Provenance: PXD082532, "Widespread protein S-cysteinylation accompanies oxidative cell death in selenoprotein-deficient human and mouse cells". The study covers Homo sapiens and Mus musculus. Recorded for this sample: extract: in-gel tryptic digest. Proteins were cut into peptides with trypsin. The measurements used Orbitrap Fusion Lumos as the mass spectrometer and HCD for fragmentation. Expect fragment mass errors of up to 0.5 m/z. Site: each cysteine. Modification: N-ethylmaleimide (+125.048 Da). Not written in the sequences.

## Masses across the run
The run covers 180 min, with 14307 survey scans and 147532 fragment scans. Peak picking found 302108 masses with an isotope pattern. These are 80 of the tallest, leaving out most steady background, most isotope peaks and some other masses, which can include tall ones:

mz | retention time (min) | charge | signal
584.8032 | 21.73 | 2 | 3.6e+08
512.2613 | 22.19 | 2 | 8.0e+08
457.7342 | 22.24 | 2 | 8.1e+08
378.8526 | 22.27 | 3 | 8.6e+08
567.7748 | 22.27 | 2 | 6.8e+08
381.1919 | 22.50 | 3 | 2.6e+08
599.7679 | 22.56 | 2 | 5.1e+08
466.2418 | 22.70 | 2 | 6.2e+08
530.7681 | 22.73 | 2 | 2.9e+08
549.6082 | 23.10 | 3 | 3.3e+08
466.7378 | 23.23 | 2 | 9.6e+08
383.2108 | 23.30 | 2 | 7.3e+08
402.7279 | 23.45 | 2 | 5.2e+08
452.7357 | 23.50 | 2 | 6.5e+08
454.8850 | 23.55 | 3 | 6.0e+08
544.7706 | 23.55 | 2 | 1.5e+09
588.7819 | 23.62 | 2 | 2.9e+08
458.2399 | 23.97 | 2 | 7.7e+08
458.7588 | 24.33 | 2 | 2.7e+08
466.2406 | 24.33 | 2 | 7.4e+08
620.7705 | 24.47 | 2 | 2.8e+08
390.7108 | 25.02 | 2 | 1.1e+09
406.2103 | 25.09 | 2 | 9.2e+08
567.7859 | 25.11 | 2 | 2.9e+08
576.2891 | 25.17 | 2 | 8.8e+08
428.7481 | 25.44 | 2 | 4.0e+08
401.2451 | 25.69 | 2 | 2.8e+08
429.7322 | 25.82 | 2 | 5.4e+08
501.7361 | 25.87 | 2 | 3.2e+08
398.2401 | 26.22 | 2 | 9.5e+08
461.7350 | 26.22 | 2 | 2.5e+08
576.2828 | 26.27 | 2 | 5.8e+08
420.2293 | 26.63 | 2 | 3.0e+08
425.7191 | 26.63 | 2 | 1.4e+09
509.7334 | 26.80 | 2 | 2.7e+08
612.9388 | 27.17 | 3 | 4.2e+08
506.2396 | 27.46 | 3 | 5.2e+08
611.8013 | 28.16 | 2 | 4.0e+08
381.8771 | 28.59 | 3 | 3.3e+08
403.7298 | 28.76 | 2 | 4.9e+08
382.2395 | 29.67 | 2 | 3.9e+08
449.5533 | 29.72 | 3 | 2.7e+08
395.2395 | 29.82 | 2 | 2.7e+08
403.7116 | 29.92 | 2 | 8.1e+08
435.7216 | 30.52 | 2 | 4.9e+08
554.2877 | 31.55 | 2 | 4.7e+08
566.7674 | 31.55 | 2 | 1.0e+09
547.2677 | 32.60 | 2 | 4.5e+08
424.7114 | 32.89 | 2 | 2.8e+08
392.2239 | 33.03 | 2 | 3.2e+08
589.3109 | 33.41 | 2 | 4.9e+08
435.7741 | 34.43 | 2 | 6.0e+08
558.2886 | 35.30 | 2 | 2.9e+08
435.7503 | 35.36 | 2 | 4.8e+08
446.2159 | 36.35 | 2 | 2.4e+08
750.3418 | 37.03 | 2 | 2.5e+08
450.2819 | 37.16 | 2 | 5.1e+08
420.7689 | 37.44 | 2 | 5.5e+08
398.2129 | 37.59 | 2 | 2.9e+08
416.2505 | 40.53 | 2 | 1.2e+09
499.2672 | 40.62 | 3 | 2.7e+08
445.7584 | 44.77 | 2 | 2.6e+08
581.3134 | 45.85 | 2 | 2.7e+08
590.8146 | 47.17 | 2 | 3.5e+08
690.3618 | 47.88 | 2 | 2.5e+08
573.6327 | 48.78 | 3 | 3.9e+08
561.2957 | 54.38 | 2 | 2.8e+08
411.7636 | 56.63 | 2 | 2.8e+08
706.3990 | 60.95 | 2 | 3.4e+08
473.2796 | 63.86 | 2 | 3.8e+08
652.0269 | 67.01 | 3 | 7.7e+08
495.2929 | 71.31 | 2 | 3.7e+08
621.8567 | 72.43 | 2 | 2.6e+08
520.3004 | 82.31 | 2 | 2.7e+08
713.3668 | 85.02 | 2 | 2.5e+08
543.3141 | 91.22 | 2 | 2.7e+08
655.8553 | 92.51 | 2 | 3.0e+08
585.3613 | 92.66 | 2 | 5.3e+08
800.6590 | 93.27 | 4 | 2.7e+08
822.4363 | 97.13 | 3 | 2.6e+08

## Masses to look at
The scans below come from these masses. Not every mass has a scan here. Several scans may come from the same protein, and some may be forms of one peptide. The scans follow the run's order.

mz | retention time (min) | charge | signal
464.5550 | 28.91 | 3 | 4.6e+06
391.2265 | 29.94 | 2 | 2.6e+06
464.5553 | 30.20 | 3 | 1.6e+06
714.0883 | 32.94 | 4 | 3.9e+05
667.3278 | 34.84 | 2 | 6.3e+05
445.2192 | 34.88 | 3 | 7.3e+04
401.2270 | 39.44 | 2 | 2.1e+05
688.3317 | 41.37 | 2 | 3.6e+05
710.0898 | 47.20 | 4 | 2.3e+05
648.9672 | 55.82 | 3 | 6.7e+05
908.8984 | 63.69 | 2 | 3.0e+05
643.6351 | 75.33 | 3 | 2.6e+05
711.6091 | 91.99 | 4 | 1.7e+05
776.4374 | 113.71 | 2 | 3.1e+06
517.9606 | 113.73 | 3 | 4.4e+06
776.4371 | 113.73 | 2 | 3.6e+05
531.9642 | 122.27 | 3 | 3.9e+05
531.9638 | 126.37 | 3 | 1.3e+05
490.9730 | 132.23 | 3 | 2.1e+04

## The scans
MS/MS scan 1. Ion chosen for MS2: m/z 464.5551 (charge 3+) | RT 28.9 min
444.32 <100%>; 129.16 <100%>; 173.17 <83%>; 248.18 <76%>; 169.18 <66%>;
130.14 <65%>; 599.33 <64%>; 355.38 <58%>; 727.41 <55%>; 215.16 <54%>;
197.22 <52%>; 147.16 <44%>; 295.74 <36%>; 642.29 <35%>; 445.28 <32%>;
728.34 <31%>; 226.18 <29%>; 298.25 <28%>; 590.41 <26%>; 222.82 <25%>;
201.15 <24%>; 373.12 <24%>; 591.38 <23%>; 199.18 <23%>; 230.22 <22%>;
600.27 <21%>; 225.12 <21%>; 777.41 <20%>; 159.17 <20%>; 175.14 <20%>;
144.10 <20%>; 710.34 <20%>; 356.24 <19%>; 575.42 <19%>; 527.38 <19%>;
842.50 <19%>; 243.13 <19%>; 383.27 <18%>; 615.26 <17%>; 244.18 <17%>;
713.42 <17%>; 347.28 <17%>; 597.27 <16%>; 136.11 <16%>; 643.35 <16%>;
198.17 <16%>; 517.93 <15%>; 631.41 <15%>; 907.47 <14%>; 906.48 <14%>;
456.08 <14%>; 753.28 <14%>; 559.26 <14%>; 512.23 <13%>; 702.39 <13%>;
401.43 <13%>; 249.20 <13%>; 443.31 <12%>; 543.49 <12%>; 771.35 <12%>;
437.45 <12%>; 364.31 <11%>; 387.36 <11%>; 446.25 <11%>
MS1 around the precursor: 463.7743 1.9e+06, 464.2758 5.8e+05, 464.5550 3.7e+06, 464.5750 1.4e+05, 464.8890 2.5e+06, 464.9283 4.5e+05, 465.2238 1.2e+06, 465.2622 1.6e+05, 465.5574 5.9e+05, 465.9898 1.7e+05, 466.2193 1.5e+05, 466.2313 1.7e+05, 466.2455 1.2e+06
Peak assignments:
147.16	y1 +K
248.18	y2 +T
347.28	y3 +V
444.32	y4 +P
222.82	y4++
777.41	y6 +WM(+15.99)
906.48	y7 +E
517.93	y8++ +K
575.42	y9++ +D
243.13	b2 +(+42.01)-AE
615.26	b5 +DKE
401.43	b6++ +W
129.16	y1-H2O
230.22	y2-H2O
225.12	b2-H2O
215.16	a2
159.17	imm(W)
445.28	y4 M+1
Putative peptide: (+42.01)-AEDKEWM(+15.99)PVTK
Chance of being right: 80%
Other possibilities: nothing close
Protein: Small ribosomal subunit protein uS5 (RPS2, P15880, Homo sapiens), if the peptide is right

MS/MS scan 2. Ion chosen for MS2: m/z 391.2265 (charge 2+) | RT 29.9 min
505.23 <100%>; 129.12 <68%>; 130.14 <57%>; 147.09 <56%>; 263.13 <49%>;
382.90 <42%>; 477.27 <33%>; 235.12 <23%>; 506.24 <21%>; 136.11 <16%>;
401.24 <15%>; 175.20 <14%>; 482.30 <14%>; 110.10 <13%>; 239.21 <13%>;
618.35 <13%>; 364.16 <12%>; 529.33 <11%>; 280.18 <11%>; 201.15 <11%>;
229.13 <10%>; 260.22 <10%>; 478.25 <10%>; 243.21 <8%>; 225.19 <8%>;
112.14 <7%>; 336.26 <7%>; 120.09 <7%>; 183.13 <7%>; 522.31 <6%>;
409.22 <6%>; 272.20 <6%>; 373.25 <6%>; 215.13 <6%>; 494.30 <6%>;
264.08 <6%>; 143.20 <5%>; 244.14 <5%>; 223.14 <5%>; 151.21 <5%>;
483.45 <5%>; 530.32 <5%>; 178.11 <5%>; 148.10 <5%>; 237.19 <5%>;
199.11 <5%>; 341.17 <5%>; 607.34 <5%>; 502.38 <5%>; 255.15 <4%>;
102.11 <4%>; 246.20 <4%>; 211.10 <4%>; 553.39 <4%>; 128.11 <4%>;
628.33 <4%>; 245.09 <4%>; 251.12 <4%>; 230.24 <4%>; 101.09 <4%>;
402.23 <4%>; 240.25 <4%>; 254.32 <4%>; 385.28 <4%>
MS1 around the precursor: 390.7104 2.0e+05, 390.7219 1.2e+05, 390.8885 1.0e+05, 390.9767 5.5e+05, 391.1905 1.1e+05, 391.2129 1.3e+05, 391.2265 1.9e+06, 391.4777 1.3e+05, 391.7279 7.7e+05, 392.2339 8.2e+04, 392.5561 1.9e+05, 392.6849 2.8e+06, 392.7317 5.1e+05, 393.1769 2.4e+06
Peak assignments:
147.09	y1 +K
260.22	y2 +L
373.25	y3 +L
618.35	y6 +ASS
235.12	b2 +YA
409.22	b4 +SS
522.31	b5 +L
129.12	y1-H2O
243.21	y2-NH3
529.33	y5-H2O
Putative peptide: YASSLLK
Chance of being right: 85%
Other possibilities: nothing close

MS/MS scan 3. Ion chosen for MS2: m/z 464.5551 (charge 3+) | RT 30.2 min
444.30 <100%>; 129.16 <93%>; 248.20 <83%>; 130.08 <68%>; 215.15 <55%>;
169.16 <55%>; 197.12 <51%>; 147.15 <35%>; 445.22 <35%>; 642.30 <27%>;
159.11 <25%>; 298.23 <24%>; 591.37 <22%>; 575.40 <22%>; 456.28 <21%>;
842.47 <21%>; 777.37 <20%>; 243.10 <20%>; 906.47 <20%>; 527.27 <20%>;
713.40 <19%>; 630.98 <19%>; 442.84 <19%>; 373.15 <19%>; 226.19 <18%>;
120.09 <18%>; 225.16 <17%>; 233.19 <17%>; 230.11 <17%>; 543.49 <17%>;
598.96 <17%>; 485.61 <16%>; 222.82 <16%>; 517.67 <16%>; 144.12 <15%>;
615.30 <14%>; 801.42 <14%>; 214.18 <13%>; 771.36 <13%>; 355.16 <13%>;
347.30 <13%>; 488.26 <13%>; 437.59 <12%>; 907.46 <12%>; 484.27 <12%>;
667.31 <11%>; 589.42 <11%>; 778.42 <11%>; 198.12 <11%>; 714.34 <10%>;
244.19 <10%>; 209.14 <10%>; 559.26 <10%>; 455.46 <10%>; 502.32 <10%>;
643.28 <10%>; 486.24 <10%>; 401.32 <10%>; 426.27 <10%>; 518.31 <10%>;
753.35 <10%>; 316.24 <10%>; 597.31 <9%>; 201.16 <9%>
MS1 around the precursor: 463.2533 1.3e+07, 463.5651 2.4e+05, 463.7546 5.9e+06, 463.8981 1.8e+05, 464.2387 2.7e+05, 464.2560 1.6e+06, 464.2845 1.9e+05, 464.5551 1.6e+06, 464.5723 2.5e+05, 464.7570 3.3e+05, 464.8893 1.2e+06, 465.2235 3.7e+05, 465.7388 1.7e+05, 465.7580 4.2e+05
Peak assignments:
147.15	y1 +K
248.20	y2 +T
347.30	y3 +V
444.30	y4 +P
222.82	y4++
591.37	y5 +M(+15.99)
777.37	y6 +W
906.47	y7 +E
575.40	y9++ +DK
243.10	b2 +(+42.01)-AE
486.24	b4 +DK
615.30	b5 +E
801.42	b6 +W
401.32	b6++
129.16	y1-H2O
426.27	y4-H2O
597.31	b5-H2O
215.15	a2
159.11	imm(W)
445.22	y4 M+1
778.42	y6 M+1
907.46	y7 M+1
Putative peptide: (+42.01)-AEDKEWM(+15.99)PVTK
Chance of being right: 80%
Other possibilities: nothing close
Protein: Small ribosomal subunit protein uS5 (RPS2, P15880, Homo sapiens), if the peptide is right

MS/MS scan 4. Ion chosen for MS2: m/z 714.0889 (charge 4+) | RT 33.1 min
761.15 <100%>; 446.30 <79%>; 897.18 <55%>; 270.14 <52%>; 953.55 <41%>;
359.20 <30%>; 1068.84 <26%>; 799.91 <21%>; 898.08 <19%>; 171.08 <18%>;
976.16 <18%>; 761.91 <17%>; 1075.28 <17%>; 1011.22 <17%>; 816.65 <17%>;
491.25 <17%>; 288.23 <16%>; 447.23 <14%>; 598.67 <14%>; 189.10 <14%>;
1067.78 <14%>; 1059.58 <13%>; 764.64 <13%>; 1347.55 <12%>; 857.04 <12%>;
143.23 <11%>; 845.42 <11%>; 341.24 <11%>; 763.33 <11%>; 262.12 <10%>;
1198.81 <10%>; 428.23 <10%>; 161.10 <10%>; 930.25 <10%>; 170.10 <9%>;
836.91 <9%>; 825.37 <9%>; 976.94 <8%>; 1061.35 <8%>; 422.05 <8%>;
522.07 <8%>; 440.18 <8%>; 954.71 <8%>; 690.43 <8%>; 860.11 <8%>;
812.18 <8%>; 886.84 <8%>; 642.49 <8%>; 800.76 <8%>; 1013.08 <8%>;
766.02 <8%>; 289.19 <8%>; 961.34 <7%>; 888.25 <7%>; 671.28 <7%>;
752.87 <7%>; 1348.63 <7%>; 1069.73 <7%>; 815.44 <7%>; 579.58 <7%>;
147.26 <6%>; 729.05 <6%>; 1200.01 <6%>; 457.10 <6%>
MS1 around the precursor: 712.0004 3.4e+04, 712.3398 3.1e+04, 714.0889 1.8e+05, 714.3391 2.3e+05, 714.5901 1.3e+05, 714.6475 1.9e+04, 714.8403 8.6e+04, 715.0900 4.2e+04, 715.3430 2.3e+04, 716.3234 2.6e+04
Peak assignments:
147.26	y1 +K
446.30	y4 +PTT
522.07	y9++
761.15	y13++
825.37	y14++ +Q
897.18	y16++ +GS
598.67	y16+++
953.55	y17++ +L
1011.22	y18++ +D
1198.81	y21++ +NM(+15.99)N
189.10	b2 +ST
288.23	b3 +V
359.20	b4 +A
1061.35	b10
428.23	y4-H2O
642.49	y6-H2O
171.08	b2-H2O
270.14	b3-H2O
341.24	b4-H2O
440.18	b5-H2O
815.44	b8-H2O
161.10	a2
447.23	y4 M+1
Putative peptide: STVAVNM(+15.99)NDLGSQPHEDREPVDPTTK
Chance of being right: 99%
Other possibilities: nothing close
Protein: Inositol 1,4,5-trisphosphate-gated calcium channel ITPR3 (ITPR3, Q14573, Homo sapiens)

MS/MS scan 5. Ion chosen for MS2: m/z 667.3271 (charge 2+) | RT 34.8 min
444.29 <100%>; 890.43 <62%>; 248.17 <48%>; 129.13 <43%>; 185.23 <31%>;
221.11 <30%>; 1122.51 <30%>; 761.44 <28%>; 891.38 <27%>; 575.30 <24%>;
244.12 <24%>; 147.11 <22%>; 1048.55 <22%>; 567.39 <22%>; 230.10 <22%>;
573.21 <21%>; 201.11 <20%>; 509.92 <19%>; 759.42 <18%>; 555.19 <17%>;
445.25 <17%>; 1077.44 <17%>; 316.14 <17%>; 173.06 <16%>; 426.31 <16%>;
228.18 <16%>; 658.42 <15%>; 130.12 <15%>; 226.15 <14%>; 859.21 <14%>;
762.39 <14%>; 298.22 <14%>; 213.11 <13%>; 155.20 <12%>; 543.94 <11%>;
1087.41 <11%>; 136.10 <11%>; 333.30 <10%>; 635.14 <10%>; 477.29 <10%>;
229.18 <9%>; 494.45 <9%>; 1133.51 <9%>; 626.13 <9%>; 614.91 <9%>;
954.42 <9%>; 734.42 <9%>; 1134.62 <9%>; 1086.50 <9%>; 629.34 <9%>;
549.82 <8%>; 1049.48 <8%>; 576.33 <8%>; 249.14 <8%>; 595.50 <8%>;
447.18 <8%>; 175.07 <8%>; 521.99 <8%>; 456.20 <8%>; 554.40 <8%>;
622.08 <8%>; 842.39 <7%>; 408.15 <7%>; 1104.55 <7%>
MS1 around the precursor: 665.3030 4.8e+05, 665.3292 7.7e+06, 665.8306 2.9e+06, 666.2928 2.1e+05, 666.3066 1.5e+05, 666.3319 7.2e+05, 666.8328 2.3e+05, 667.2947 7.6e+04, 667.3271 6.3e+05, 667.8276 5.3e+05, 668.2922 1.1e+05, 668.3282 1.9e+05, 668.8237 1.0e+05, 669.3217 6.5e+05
Peak assignments:
147.11	y1 +K
248.17	y2 +T
444.29	y4 +PV
575.30	y5 +M
761.44	y6 +W
890.43	y7 +E
509.92	y8++ +K
1133.51	y9 +D
567.39	y9++
201.11	b2 +AE
316.14	b3 +D
573.21	b5 +KE
759.42	b6 +W
1086.50	b9 +MPV
543.94	b9++
129.13	y1-H2O
298.22	b3-H2O
555.19	b5-H2O
173.06	a2
426.31	y4-H2O or b4-H2O
658.42	precursor-H2O++
445.25	y4 M+1
576.33	y5 M+1
762.39	y6 M+1
891.38	y7 M+1
Putative peptide: AEDKEWMPVTK
Chance of being right: 99%
Other possibilities: nothing close
Protein: Small ribosomal subunit protein uS5 (RPS2, P15880, Homo sapiens)

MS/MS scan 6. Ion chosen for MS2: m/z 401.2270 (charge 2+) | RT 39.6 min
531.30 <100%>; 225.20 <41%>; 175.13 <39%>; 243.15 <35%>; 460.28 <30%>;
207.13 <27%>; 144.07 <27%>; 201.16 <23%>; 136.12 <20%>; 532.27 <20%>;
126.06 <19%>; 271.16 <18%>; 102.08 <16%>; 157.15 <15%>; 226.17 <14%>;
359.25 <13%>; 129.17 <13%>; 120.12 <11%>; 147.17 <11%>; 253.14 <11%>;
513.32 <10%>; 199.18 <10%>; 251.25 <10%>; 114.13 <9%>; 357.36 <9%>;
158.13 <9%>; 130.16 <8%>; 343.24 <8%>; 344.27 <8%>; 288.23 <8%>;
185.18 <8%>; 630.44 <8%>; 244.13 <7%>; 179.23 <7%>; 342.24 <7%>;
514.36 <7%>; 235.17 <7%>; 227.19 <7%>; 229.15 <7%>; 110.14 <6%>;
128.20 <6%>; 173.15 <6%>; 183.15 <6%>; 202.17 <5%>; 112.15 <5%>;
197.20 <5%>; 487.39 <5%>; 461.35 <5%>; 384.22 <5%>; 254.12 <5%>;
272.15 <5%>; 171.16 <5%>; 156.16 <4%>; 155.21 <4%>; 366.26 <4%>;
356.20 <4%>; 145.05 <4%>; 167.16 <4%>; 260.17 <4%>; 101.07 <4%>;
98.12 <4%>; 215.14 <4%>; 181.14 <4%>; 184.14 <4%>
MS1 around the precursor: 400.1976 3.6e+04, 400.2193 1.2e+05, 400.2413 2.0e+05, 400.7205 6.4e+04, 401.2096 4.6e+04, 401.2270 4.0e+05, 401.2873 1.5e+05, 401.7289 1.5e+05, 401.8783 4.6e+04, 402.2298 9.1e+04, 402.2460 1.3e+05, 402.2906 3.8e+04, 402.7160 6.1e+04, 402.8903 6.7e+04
Peak assignments:
175.13	y1 +R
288.23	y2 +I
359.25	y3 +A
460.28	y4 +T
531.30	y5 +A
630.44	y6 +V
271.16	b2 +(+42.01)-EV
157.15	y1-H2O
513.32	y5-H2O
253.14	b2-H2O
144.07	a1
243.15	a2
461.35	y4 M+1
532.27	y5 M+1
Putative peptide: (+42.01)-EVATAIR
Chance of being right: 70%
Other possibilities: nothing close
Protein: Small ribosomal subunit protein uS5 (RPS2, P15880, Homo sapiens), if the peptide is right

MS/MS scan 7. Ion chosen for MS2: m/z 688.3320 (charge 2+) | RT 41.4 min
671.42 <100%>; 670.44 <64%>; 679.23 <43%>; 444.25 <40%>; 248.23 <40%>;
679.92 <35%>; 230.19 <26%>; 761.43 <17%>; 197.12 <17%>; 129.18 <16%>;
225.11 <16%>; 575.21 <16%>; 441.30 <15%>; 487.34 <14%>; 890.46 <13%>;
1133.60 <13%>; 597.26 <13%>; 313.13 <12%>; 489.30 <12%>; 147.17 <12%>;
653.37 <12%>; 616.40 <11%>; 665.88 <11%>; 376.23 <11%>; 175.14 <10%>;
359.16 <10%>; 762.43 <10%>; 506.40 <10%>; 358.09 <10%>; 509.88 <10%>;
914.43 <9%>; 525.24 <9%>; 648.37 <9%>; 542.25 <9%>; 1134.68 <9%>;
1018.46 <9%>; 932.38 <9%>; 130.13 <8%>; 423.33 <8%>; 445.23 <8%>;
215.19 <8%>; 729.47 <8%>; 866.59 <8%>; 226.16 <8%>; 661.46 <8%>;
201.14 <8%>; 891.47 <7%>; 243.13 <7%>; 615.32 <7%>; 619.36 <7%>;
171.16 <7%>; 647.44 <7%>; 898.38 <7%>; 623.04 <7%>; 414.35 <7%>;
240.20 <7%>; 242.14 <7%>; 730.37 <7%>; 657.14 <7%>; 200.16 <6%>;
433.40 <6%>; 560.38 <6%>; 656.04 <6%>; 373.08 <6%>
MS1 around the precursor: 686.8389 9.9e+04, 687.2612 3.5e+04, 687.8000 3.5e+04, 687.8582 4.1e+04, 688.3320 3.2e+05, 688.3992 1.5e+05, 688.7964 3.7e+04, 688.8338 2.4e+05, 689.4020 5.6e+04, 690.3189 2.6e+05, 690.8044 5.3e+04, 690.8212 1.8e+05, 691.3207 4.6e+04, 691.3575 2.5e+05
Relative to scan 5, the neutral mass is about 42.01 Da heavier. Recurring here: scan 5's y1, y2, y4, y5, y6, y7, y8++ and y9. Moved by the same mass: scan 5's b2 to 243.13, b3 to 358.09, b5 to 615.32.
Peak assignments:
147.17	y1 +K
248.23	y2 +T
444.25	y4 +PV
575.21	y5 +M
761.43	y6 +W
890.46	y7 +E
1018.46	y8 +K
509.88	y8++
1133.60	y9 +D
243.13	b2 +(+42.01)-AE
358.09	b3 +D
615.32	b5 +KE
932.38	b7 +WM
129.18	y1-H2O
230.19	y2-H2O
225.11	b2-H2O
597.26	b5-H2O
914.43	b7-H2O
215.19	a2
679.23	precursor-H2O++
445.23	y4 M+1
762.43	y6 M+1
891.47	y7 M+1
1134.68	y9 M+1
Putative peptide: (+42.01)-AEDKEWMPVTK
Chance of being right: 70%
Other possibilities: nothing close
Protein: Small ribosomal subunit protein uS5 (RPS2, P15880, Homo sapiens), if the peptide is right

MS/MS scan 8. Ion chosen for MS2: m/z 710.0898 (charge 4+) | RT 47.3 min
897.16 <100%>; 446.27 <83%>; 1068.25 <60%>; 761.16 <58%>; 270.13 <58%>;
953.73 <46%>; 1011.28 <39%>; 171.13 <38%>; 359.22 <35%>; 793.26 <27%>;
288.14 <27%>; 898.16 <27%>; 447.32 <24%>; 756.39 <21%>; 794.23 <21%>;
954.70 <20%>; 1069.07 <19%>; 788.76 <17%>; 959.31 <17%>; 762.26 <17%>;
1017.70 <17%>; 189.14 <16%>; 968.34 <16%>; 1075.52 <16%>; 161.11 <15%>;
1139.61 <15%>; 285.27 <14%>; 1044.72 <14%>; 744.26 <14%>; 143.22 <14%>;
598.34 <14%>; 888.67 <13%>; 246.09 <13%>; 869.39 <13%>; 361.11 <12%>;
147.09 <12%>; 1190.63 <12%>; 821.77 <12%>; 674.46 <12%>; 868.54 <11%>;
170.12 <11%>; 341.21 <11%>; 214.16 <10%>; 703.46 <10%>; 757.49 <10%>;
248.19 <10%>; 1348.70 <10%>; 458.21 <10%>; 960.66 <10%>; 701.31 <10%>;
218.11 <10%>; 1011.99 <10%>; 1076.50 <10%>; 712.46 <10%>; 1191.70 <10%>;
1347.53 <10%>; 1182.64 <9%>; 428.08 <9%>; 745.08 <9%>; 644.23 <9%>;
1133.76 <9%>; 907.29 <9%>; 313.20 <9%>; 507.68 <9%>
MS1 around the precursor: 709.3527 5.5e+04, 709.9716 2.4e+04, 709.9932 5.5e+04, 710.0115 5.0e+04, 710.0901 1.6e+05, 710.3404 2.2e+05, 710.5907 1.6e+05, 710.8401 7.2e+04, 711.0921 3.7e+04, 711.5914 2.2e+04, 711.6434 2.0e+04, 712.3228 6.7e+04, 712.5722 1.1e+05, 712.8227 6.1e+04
Against scan 4, the neutral mass is about 16.00 Da lighter. The peaks in common include scan 4's b3, b4, y1, y4, y13++, y16++, y17++ and y18++. Shifted by that mass, divided by the ion's charge: that scan's y21++ to 1190.63.
Peak assignments:
147.09	y1 +K
248.19	y2 +T
446.27	y4 +PT
761.16	y13++
897.16	y16++ +GSQ
953.73	y17++ +L
1011.28	y18++ +D
674.46	y18+++
1068.25	y19++ +N
1133.76	y20++ +M
1190.63	y21++ +N
189.14	b2 +ST
288.14	b3 +V
359.22	b4 +A
458.21	b5 +V
703.46	b7 +NM
869.39	y8-NH3
171.13	b2-H2O
270.13	b3-H2O
341.21	b4-H2O
161.11	a2
712.46	y12++ or y19+++
868.54	y15++ or y8-H2O
447.32	y4 M+1
Putative peptide: STVAVNMNDLGSQPHEDREPVDPTTK
Chance of being right: 99%
Other possibilities: nothing close
Protein: Inositol 1,4,5-trisphosphate-gated calcium channel ITPR3 (ITPR3, Q14573, Homo sapiens)

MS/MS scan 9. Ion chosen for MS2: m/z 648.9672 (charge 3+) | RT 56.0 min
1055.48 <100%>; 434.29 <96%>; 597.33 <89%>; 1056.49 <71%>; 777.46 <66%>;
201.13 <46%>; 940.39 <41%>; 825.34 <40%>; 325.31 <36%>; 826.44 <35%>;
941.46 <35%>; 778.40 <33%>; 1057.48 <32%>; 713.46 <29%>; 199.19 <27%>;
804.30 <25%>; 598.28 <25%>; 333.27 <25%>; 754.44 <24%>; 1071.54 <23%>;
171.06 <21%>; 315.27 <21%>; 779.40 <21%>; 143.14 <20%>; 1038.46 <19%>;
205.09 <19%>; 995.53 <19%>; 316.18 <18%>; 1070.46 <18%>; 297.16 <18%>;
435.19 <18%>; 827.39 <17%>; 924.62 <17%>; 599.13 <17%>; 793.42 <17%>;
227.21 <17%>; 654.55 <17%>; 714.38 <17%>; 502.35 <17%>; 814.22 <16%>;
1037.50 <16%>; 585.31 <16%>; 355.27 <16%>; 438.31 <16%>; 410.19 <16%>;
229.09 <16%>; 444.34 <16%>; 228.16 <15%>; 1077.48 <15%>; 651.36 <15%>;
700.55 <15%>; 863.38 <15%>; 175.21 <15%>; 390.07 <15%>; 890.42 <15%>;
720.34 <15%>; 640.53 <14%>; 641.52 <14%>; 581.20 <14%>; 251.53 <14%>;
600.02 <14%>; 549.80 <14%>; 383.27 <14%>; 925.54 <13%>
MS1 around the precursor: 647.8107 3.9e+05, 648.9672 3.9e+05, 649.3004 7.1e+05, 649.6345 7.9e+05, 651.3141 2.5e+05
Peak assignments:
175.21	y1 +R
333.27	y3 +SA
434.29	y4 +T
597.33	y5 +Y
825.34	y6 +C
940.39	y7 +D
1055.48	y8 +D
355.27	b3 +KLL
502.35	b4 +M(+15.99)
325.31	b5++ +M(+15.99)
720.34	b6 +A
777.46	b7 +G
315.27	y3-H2O
1038.46	y8-NH3
435.19	y4 M+1
598.28	y5 M+1
778.40	b7 M+1
1056.49	y8 M+1
Putative peptide: KLLM(+15.99)M(+15.99)AGIDDCYTSAR
Chance of being right: 99%
Other possibilities: nothing close
Protein: Small ribosomal subunit protein uS5 (RPS2, P15880, Homo sapiens)

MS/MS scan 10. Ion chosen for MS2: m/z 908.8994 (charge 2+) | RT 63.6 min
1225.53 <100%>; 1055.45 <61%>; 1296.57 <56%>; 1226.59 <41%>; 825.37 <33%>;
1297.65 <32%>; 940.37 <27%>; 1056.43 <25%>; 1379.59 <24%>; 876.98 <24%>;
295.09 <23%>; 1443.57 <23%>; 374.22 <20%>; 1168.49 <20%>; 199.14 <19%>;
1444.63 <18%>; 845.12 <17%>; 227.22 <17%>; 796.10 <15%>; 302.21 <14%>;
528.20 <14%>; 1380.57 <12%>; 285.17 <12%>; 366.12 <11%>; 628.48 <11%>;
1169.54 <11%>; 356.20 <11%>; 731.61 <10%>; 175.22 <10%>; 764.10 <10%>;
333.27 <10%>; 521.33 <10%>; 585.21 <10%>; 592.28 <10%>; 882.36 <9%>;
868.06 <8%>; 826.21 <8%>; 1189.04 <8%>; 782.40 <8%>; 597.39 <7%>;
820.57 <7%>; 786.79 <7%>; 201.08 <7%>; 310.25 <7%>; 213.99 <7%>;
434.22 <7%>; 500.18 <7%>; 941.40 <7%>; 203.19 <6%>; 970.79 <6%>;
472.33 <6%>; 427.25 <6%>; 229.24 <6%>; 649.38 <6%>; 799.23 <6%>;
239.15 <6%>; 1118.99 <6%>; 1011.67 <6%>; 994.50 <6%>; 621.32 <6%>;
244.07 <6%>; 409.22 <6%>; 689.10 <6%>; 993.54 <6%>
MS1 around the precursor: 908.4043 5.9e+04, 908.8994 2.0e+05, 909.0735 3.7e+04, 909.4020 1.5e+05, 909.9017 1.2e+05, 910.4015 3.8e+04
Relative to scan 9, this peptide measures about 128.10 Da lighter. Shared peaks include scan 9's y1, y3, y4, y5, y6, y7 and y8. Shifted by that mass: scan 9's b3 to 227.22 (b2 here), b4 to 374.22 (b3 here), b6 to 592.28 (b5 here), b7 to 649.38 (b6 here).
Peak assignments:
175.22	y1 +R
333.27	y3 +SA
434.22	y4 +T
597.39	y5 +Y
825.37	y6 +C
940.37	y7 +D
1055.45	y8 +D
528.20	y8++
1168.49	y9 +I
585.21	y9++
1225.53	y10 +G
1296.57	y11 +A
1443.57	y12 +M(+15.99)
796.10	y13++ +M(+15.99)
227.22	b2 +LL
374.22	b3 +M(+15.99)
521.33	b4 +M(+15.99)
592.28	b5 +A
649.38	b6 +G
229.24	y2-NH3
786.79	y13-H2O++
356.20	b3-H2O
199.14	a2
621.32	a6
826.21	y6 M+1
941.40	y7 M+1
1056.43	y8 M+1
1169.54	y9 M+1
1226.59	y10 M+1
1297.65	y11 M+1
1444.63	y12 M+1
Putative peptide: LLM(+15.99)M(+15.99)AGIDDCYTSAR
Chance of being right: 99%
Other possibilities: nothing close
Protein: Small ribosomal subunit protein uS5 (RPS2, P15880, Homo sapiens)

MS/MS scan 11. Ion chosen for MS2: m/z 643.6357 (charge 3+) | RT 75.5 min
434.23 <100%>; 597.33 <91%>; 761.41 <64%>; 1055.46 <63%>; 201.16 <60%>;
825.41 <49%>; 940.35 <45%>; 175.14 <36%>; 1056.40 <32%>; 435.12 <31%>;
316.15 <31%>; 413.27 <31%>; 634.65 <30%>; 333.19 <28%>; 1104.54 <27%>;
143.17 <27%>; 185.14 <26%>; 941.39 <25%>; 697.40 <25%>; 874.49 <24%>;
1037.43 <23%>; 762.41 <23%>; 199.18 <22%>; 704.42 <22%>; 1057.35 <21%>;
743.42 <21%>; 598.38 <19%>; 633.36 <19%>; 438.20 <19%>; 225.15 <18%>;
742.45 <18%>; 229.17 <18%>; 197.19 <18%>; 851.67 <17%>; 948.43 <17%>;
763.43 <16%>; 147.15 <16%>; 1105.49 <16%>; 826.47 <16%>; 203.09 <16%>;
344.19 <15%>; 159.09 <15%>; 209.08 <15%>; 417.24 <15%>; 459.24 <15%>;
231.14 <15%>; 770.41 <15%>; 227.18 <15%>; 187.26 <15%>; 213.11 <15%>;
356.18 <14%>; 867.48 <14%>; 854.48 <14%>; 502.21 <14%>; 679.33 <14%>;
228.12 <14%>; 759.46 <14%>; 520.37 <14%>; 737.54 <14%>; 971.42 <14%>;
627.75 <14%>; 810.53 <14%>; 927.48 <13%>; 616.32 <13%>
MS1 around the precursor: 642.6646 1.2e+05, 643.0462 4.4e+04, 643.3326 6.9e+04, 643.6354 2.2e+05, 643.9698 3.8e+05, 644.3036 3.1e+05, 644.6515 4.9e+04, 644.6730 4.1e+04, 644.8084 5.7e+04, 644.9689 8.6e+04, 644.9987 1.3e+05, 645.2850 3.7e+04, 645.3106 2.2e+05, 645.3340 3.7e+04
Against scan 9, this peptide measures about 15.99 Da lighter. The peaks in common include scan 9's b4, y1, y3, y4, y5, y6, y7 and y8. Moved by the same mass: that scan's b6 to 704.42, b7 to 761.41.
Peak assignments:
175.14	y1 +R
333.19	y3 +SA
434.23	y4 +T
597.33	y5 +Y
825.41	y6 +C
413.27	y6++
940.35	y7 +D
1055.46	y8 +D
502.21	b4
633.36	b5 +M
704.42	b6 +A
761.41	b7 +G
874.49	b8 +I
1104.54	b10 +DD
229.17	y2-NH3
316.15	y3-NH3
417.24	y4-NH3
1037.43	y8-H2O
225.15	b2-NH3
616.32	b5-NH3
743.42	b7-H2O
435.12	y4 M+1
598.38	y5 M+1
762.41	b7 M+1
826.47	y6 M+1
941.39	y7 M+1
1056.40	y8 M+1
1105.49	b10 M+1
Putative peptide: KLLM(+15.99)MAGIDDCYTSAR
Chance of being right: 80%
Other possibilities: KLLMM(+15.99)AGIDDCYTSAR [15%]
Protein: Small ribosomal subunit protein uS5 (RPS2, P15880, Homo sapiens)

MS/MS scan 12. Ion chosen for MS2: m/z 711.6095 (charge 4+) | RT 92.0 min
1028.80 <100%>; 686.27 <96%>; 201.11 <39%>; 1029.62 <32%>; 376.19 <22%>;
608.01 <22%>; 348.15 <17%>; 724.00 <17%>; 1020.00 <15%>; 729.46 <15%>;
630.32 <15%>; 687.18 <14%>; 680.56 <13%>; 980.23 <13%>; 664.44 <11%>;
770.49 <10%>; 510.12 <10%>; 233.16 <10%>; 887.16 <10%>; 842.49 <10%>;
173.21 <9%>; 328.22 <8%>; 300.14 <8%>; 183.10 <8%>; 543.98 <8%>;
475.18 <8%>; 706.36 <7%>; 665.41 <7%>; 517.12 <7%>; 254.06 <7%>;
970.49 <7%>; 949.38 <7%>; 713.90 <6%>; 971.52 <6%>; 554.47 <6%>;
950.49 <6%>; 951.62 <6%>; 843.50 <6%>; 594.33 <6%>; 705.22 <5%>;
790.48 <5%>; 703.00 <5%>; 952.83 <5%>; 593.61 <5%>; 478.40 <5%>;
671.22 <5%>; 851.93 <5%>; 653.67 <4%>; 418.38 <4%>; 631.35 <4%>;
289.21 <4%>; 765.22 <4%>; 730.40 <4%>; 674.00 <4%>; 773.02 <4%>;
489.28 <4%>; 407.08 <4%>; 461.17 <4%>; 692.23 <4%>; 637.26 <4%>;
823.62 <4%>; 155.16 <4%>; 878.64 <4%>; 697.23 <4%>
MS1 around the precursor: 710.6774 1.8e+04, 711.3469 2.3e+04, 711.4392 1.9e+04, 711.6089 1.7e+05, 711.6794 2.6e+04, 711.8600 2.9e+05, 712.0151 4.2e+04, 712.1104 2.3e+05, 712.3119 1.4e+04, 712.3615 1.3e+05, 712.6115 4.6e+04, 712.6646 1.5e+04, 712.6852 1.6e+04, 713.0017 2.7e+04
Peak assignments:
289.21	y3 +GGR
630.32	y6 +LVE
729.46	y7 +V
842.49	y8 +I
970.49	y9 +Q
887.16	y16++
980.23	y18++ +GE
1028.80	y19++ +P
686.27	y19+++
724.00	y20+++ +I
201.11	b2 +EA
300.14	b3 +V
183.10	b2-H2O
510.12	b4-H2O
1020.00	y19-NH3++ or y19-H2O++
631.35	y6 M+1
843.50	y8 M+1
Putative peptide: EAVCFIPGEGHTLQEHQIVLVEGGR
Chance of being right: 99%
Other possibilities: nothing close
Protein: Small ribosomal subunit protein uS12m (MRPS12, O15235, Homo sapiens)

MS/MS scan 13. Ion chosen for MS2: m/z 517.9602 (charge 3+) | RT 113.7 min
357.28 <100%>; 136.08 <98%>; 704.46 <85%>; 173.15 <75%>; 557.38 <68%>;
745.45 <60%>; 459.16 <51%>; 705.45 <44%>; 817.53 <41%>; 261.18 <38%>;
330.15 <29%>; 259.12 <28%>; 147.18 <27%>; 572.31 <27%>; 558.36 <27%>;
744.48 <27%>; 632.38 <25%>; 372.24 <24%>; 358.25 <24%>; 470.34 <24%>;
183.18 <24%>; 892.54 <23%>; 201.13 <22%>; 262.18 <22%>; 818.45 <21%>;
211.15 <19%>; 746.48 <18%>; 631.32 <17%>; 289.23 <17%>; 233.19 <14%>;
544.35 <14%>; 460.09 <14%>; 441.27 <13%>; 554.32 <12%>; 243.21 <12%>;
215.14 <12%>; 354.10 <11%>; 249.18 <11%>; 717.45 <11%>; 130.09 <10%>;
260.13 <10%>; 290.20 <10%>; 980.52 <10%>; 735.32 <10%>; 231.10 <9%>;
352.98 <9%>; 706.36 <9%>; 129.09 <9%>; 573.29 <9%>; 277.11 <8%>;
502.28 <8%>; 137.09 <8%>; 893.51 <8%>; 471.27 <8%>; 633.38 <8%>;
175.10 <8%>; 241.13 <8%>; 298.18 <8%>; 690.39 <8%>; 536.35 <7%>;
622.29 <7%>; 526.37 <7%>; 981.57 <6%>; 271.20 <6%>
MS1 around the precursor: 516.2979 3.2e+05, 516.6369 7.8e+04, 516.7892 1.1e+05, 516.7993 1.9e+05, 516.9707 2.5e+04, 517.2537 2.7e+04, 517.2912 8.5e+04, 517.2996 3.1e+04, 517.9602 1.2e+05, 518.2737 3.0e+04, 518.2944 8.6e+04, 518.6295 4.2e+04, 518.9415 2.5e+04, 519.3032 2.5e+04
Peak assignments:
147.18	y1 +K
357.28	y3 +PI
470.34	y4 +L
557.38	y5 +S
704.46	y6 +F
352.98	y6++
817.53	y7 +L
980.52	y8 +Y
201.13	b2 +SL
330.15	b3 +E
459.16	b4 +E
572.31	b5 +I
735.32	b6 +Y
129.09	y1-H2O
130.09	y1-NH3
243.21	y2-NH3
183.18	b2-H2O
441.27	b4-H2O
554.32	b5-H2O
173.15	a2
544.35	a5
136.08	imm(Y)
358.25	y3 M+1
460.09	b4 M+1
471.27	y4 M+1
558.36	y5 M+1
573.29	b5 M+1
705.45	y6 M+1
818.45	y7 M+1
981.57	y8 M+1
Putative peptide: SLEEIYLFSLPIK
Chance of being right: 99%
Other possibilities: nothing close
Protein: Small ribosomal subunit protein uS5 (RPS2, P15880, Homo sapiens)

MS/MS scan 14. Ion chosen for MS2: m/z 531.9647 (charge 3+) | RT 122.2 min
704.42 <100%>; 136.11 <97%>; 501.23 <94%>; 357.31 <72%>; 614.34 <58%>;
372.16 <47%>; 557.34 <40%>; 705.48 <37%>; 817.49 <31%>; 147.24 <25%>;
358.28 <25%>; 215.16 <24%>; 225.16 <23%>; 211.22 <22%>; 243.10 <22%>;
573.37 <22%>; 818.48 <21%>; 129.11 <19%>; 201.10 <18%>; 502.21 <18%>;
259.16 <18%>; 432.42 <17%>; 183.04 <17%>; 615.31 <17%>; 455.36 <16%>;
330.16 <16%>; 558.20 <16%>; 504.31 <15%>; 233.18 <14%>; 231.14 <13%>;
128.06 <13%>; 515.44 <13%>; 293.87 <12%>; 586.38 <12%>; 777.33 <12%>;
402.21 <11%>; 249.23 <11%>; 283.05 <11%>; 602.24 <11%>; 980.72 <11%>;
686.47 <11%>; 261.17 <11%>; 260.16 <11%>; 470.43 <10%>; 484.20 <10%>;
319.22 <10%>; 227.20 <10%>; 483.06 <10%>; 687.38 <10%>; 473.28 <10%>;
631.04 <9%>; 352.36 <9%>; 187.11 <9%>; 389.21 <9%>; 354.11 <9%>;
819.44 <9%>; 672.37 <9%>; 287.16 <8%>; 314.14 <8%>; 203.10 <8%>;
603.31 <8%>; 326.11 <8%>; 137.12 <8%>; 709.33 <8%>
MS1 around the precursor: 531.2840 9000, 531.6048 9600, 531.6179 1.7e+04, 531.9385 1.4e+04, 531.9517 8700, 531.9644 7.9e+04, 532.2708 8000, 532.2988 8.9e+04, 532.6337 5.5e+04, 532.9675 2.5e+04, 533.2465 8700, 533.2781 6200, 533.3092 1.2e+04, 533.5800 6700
Relative to scan 13, the neutral mass is about 42.01 Da heavier. The peaks in common include scan 13's y1, y3, y4, y5, y6 and y7. Shifted by that mass: scan 13's b2 to 243.10, b3 to 372.16, b4 to 501.23, b5 to 614.34, b6 to 777.33.
Peak assignments:
147.24	y1 +K
260.16	y2 +I
357.31	y3 +P
470.43	y4 +L
557.34	y5 +S
704.42	y6 +F
817.49	y7 +L
243.10	b2 +(+42.01)-SL
372.16	b3 +E
501.23	b4 +E
614.34	b5 +I
777.33	b6 +Y
389.21	b6++
129.11	y1-H2O
354.11	b3-H2O
215.16	a2
136.11	imm(Y)
358.28	y3 M+1
502.21	b4 M+1
558.20	y5 M+1
615.31	b5 M+1
705.48	y6 M+1
818.48	y7 M+1
Putative peptide: (+42.01)-SLEEIYLFSLPIK
Chance of being right: 90%
Other possibilities: nothing close
Protein: Small ribosomal subunit protein uS5 (RPS2, P15880, Homo sapiens)

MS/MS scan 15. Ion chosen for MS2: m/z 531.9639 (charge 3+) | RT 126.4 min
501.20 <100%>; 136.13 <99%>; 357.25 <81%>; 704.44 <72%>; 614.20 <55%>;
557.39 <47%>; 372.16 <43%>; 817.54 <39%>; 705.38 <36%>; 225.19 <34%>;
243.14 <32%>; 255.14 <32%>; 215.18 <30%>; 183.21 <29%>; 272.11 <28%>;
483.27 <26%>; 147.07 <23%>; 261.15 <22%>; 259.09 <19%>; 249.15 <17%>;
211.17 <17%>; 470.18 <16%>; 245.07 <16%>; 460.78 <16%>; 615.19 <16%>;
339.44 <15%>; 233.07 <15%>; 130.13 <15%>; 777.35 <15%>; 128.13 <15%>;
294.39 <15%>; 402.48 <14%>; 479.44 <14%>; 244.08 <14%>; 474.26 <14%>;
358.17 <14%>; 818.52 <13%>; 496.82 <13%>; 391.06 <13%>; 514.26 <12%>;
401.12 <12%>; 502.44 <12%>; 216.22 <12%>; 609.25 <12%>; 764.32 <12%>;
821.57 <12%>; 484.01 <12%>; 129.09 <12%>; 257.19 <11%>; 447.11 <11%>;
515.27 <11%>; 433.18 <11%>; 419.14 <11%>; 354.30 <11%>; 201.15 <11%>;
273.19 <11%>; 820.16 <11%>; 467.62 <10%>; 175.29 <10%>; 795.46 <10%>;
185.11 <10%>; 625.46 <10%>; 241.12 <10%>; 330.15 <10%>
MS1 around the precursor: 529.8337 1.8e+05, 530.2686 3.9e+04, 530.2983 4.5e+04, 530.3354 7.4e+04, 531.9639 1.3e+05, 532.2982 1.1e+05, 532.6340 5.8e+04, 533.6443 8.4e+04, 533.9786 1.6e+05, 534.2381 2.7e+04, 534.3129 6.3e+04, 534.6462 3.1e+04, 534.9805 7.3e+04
The same precursor as scan 14, but 4 min later. The peaks in common include scan 14's b5, b6, y1, y3, y4, y5, y6 and y7.
Peak assignments:
147.07	y1 +K
357.25	y3 +PI
470.18	y4 +L
557.39	y5 +S
704.44	y6 +F
817.54	y7 +L
243.14	b2 +(+42.01)-SL
372.16	b3 +E
501.20	b4 +E
614.20	b5 +I
777.35	b6 +Y
215.18	a2
130.13	b1 or y1-NH3
136.13	imm(Y)
358.17	y3 M+1
615.19	b5 M+1
705.38	y6 M+1
818.52	y7 M+1
Putative peptide: (+42.01)-SLEEIYLFSLPIK
Chance of being right: 90%
Other possibilities: nothing close
Protein: Small ribosomal subunit protein uS5 (RPS2, P15880, Homo sapiens)

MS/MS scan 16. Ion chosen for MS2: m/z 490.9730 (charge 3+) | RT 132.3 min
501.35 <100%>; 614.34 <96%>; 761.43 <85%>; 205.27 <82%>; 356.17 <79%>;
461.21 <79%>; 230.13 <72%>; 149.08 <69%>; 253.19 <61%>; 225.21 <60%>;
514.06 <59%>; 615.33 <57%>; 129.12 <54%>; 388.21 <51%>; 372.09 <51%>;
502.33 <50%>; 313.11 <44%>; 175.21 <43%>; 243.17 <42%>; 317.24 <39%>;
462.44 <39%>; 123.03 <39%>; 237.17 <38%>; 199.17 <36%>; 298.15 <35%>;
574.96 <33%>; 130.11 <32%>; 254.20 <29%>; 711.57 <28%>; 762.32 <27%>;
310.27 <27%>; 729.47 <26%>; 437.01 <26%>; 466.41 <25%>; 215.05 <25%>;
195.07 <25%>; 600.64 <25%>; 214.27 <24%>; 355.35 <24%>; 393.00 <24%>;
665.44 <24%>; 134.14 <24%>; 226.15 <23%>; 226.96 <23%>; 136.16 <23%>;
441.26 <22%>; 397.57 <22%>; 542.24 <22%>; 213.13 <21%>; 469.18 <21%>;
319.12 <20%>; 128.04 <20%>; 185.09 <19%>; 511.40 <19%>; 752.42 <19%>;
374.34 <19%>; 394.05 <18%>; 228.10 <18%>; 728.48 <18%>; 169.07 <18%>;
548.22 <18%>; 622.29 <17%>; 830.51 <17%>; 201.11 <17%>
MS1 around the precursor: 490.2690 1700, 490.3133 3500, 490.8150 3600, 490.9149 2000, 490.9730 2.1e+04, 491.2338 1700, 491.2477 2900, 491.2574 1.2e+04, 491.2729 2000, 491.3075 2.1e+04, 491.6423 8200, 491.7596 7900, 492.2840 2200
Peak assignments:
175.21	y1 +R
388.21	y3 +NV
501.35	y4 +L
614.34	y5 +I
761.43	y6 +F
356.17	b3 +ILE
469.18	b4 +I
542.24	b9++
199.17	a2
441.26	a4
762.32	y6 M+1
Putative peptide: ILEILQFILNVR
Chance of being right: 85%
Other possibilities: IIEILQFILNVR [15%]
Protein: Inositol 1,4,5-trisphosphate-gated calcium channel ITPR3 (ITPR3, Q14573, Homo sapiens) (or a close relative)

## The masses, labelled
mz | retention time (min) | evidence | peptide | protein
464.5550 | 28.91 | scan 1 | (+42.01)-AEDKEWM(+15.99)PVTK (uncertain) | RPS2, if the peptide is right
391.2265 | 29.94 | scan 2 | YASSLLK | -
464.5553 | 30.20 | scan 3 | (+42.01)-AEDKEWM(+15.99)PVTK (uncertain) | RPS2, if the peptide is right
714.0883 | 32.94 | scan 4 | STVAVNM(+15.99)NDLGSQPHEDREPVDPTTK | ITPR3
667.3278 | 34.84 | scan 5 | AEDKEWMPVTK | RPS2
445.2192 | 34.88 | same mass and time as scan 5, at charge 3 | AEDKEWMPVTK | RPS2
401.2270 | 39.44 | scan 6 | (+42.01)-EVATAIR (uncertain) | RPS2, if the peptide is right
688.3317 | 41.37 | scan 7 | (+42.01)-AEDKEWMPVTK (uncertain) | RPS2, if the peptide is right
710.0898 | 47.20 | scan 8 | STVAVNMNDLGSQPHEDREPVDPTTK | ITPR3
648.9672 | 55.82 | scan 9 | KLLM(+15.99)M(+15.99)AGIDDCYTSAR | RPS2
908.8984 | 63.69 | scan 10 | LLM(+15.99)M(+15.99)AGIDDCYTSAR | RPS2
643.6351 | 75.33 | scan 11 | KLLM(+15.99)MAGIDDCYTSAR (site uncertain) | RPS2
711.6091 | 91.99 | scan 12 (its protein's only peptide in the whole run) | EAVCFIPGEGHTLQEHQIVLVEGGR | MRPS12 (rests on one peptide)
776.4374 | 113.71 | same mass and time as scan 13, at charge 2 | SLEEIYLFSLPIK | RPS2
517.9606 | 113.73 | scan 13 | SLEEIYLFSLPIK | RPS2
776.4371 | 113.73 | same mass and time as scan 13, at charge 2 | SLEEIYLFSLPIK | RPS2
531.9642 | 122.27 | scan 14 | (+42.01)-SLEEIYLFSLPIK | RPS2
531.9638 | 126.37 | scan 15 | (+42.01)-SLEEIYLFSLPIK | RPS2
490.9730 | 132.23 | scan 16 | ILEILQFILNVR | ITPR3 (or a close relative)

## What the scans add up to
- Scans 4, 8 and 16: 2 peptides of Inositol 1,4,5-trisphosphate-gated calcium channel ITPR3 (ITPR3, Q14573, Homo sapiens). These scans cover residues 971-982 and 1802-1827 of its 2671 residues. 1 of the peptides could also come from a close relative.
- Scans 5, 9, 10, 11, 13, 14 and 15: 4 peptides of Small ribosomal subunit protein uS5 (RPS2, P15880, Homo sapiens). These scans cover residues 55-65, 77-89 and 212-227 of its 293 residues. Scans 1, 3, 6 and 7 may belong here too.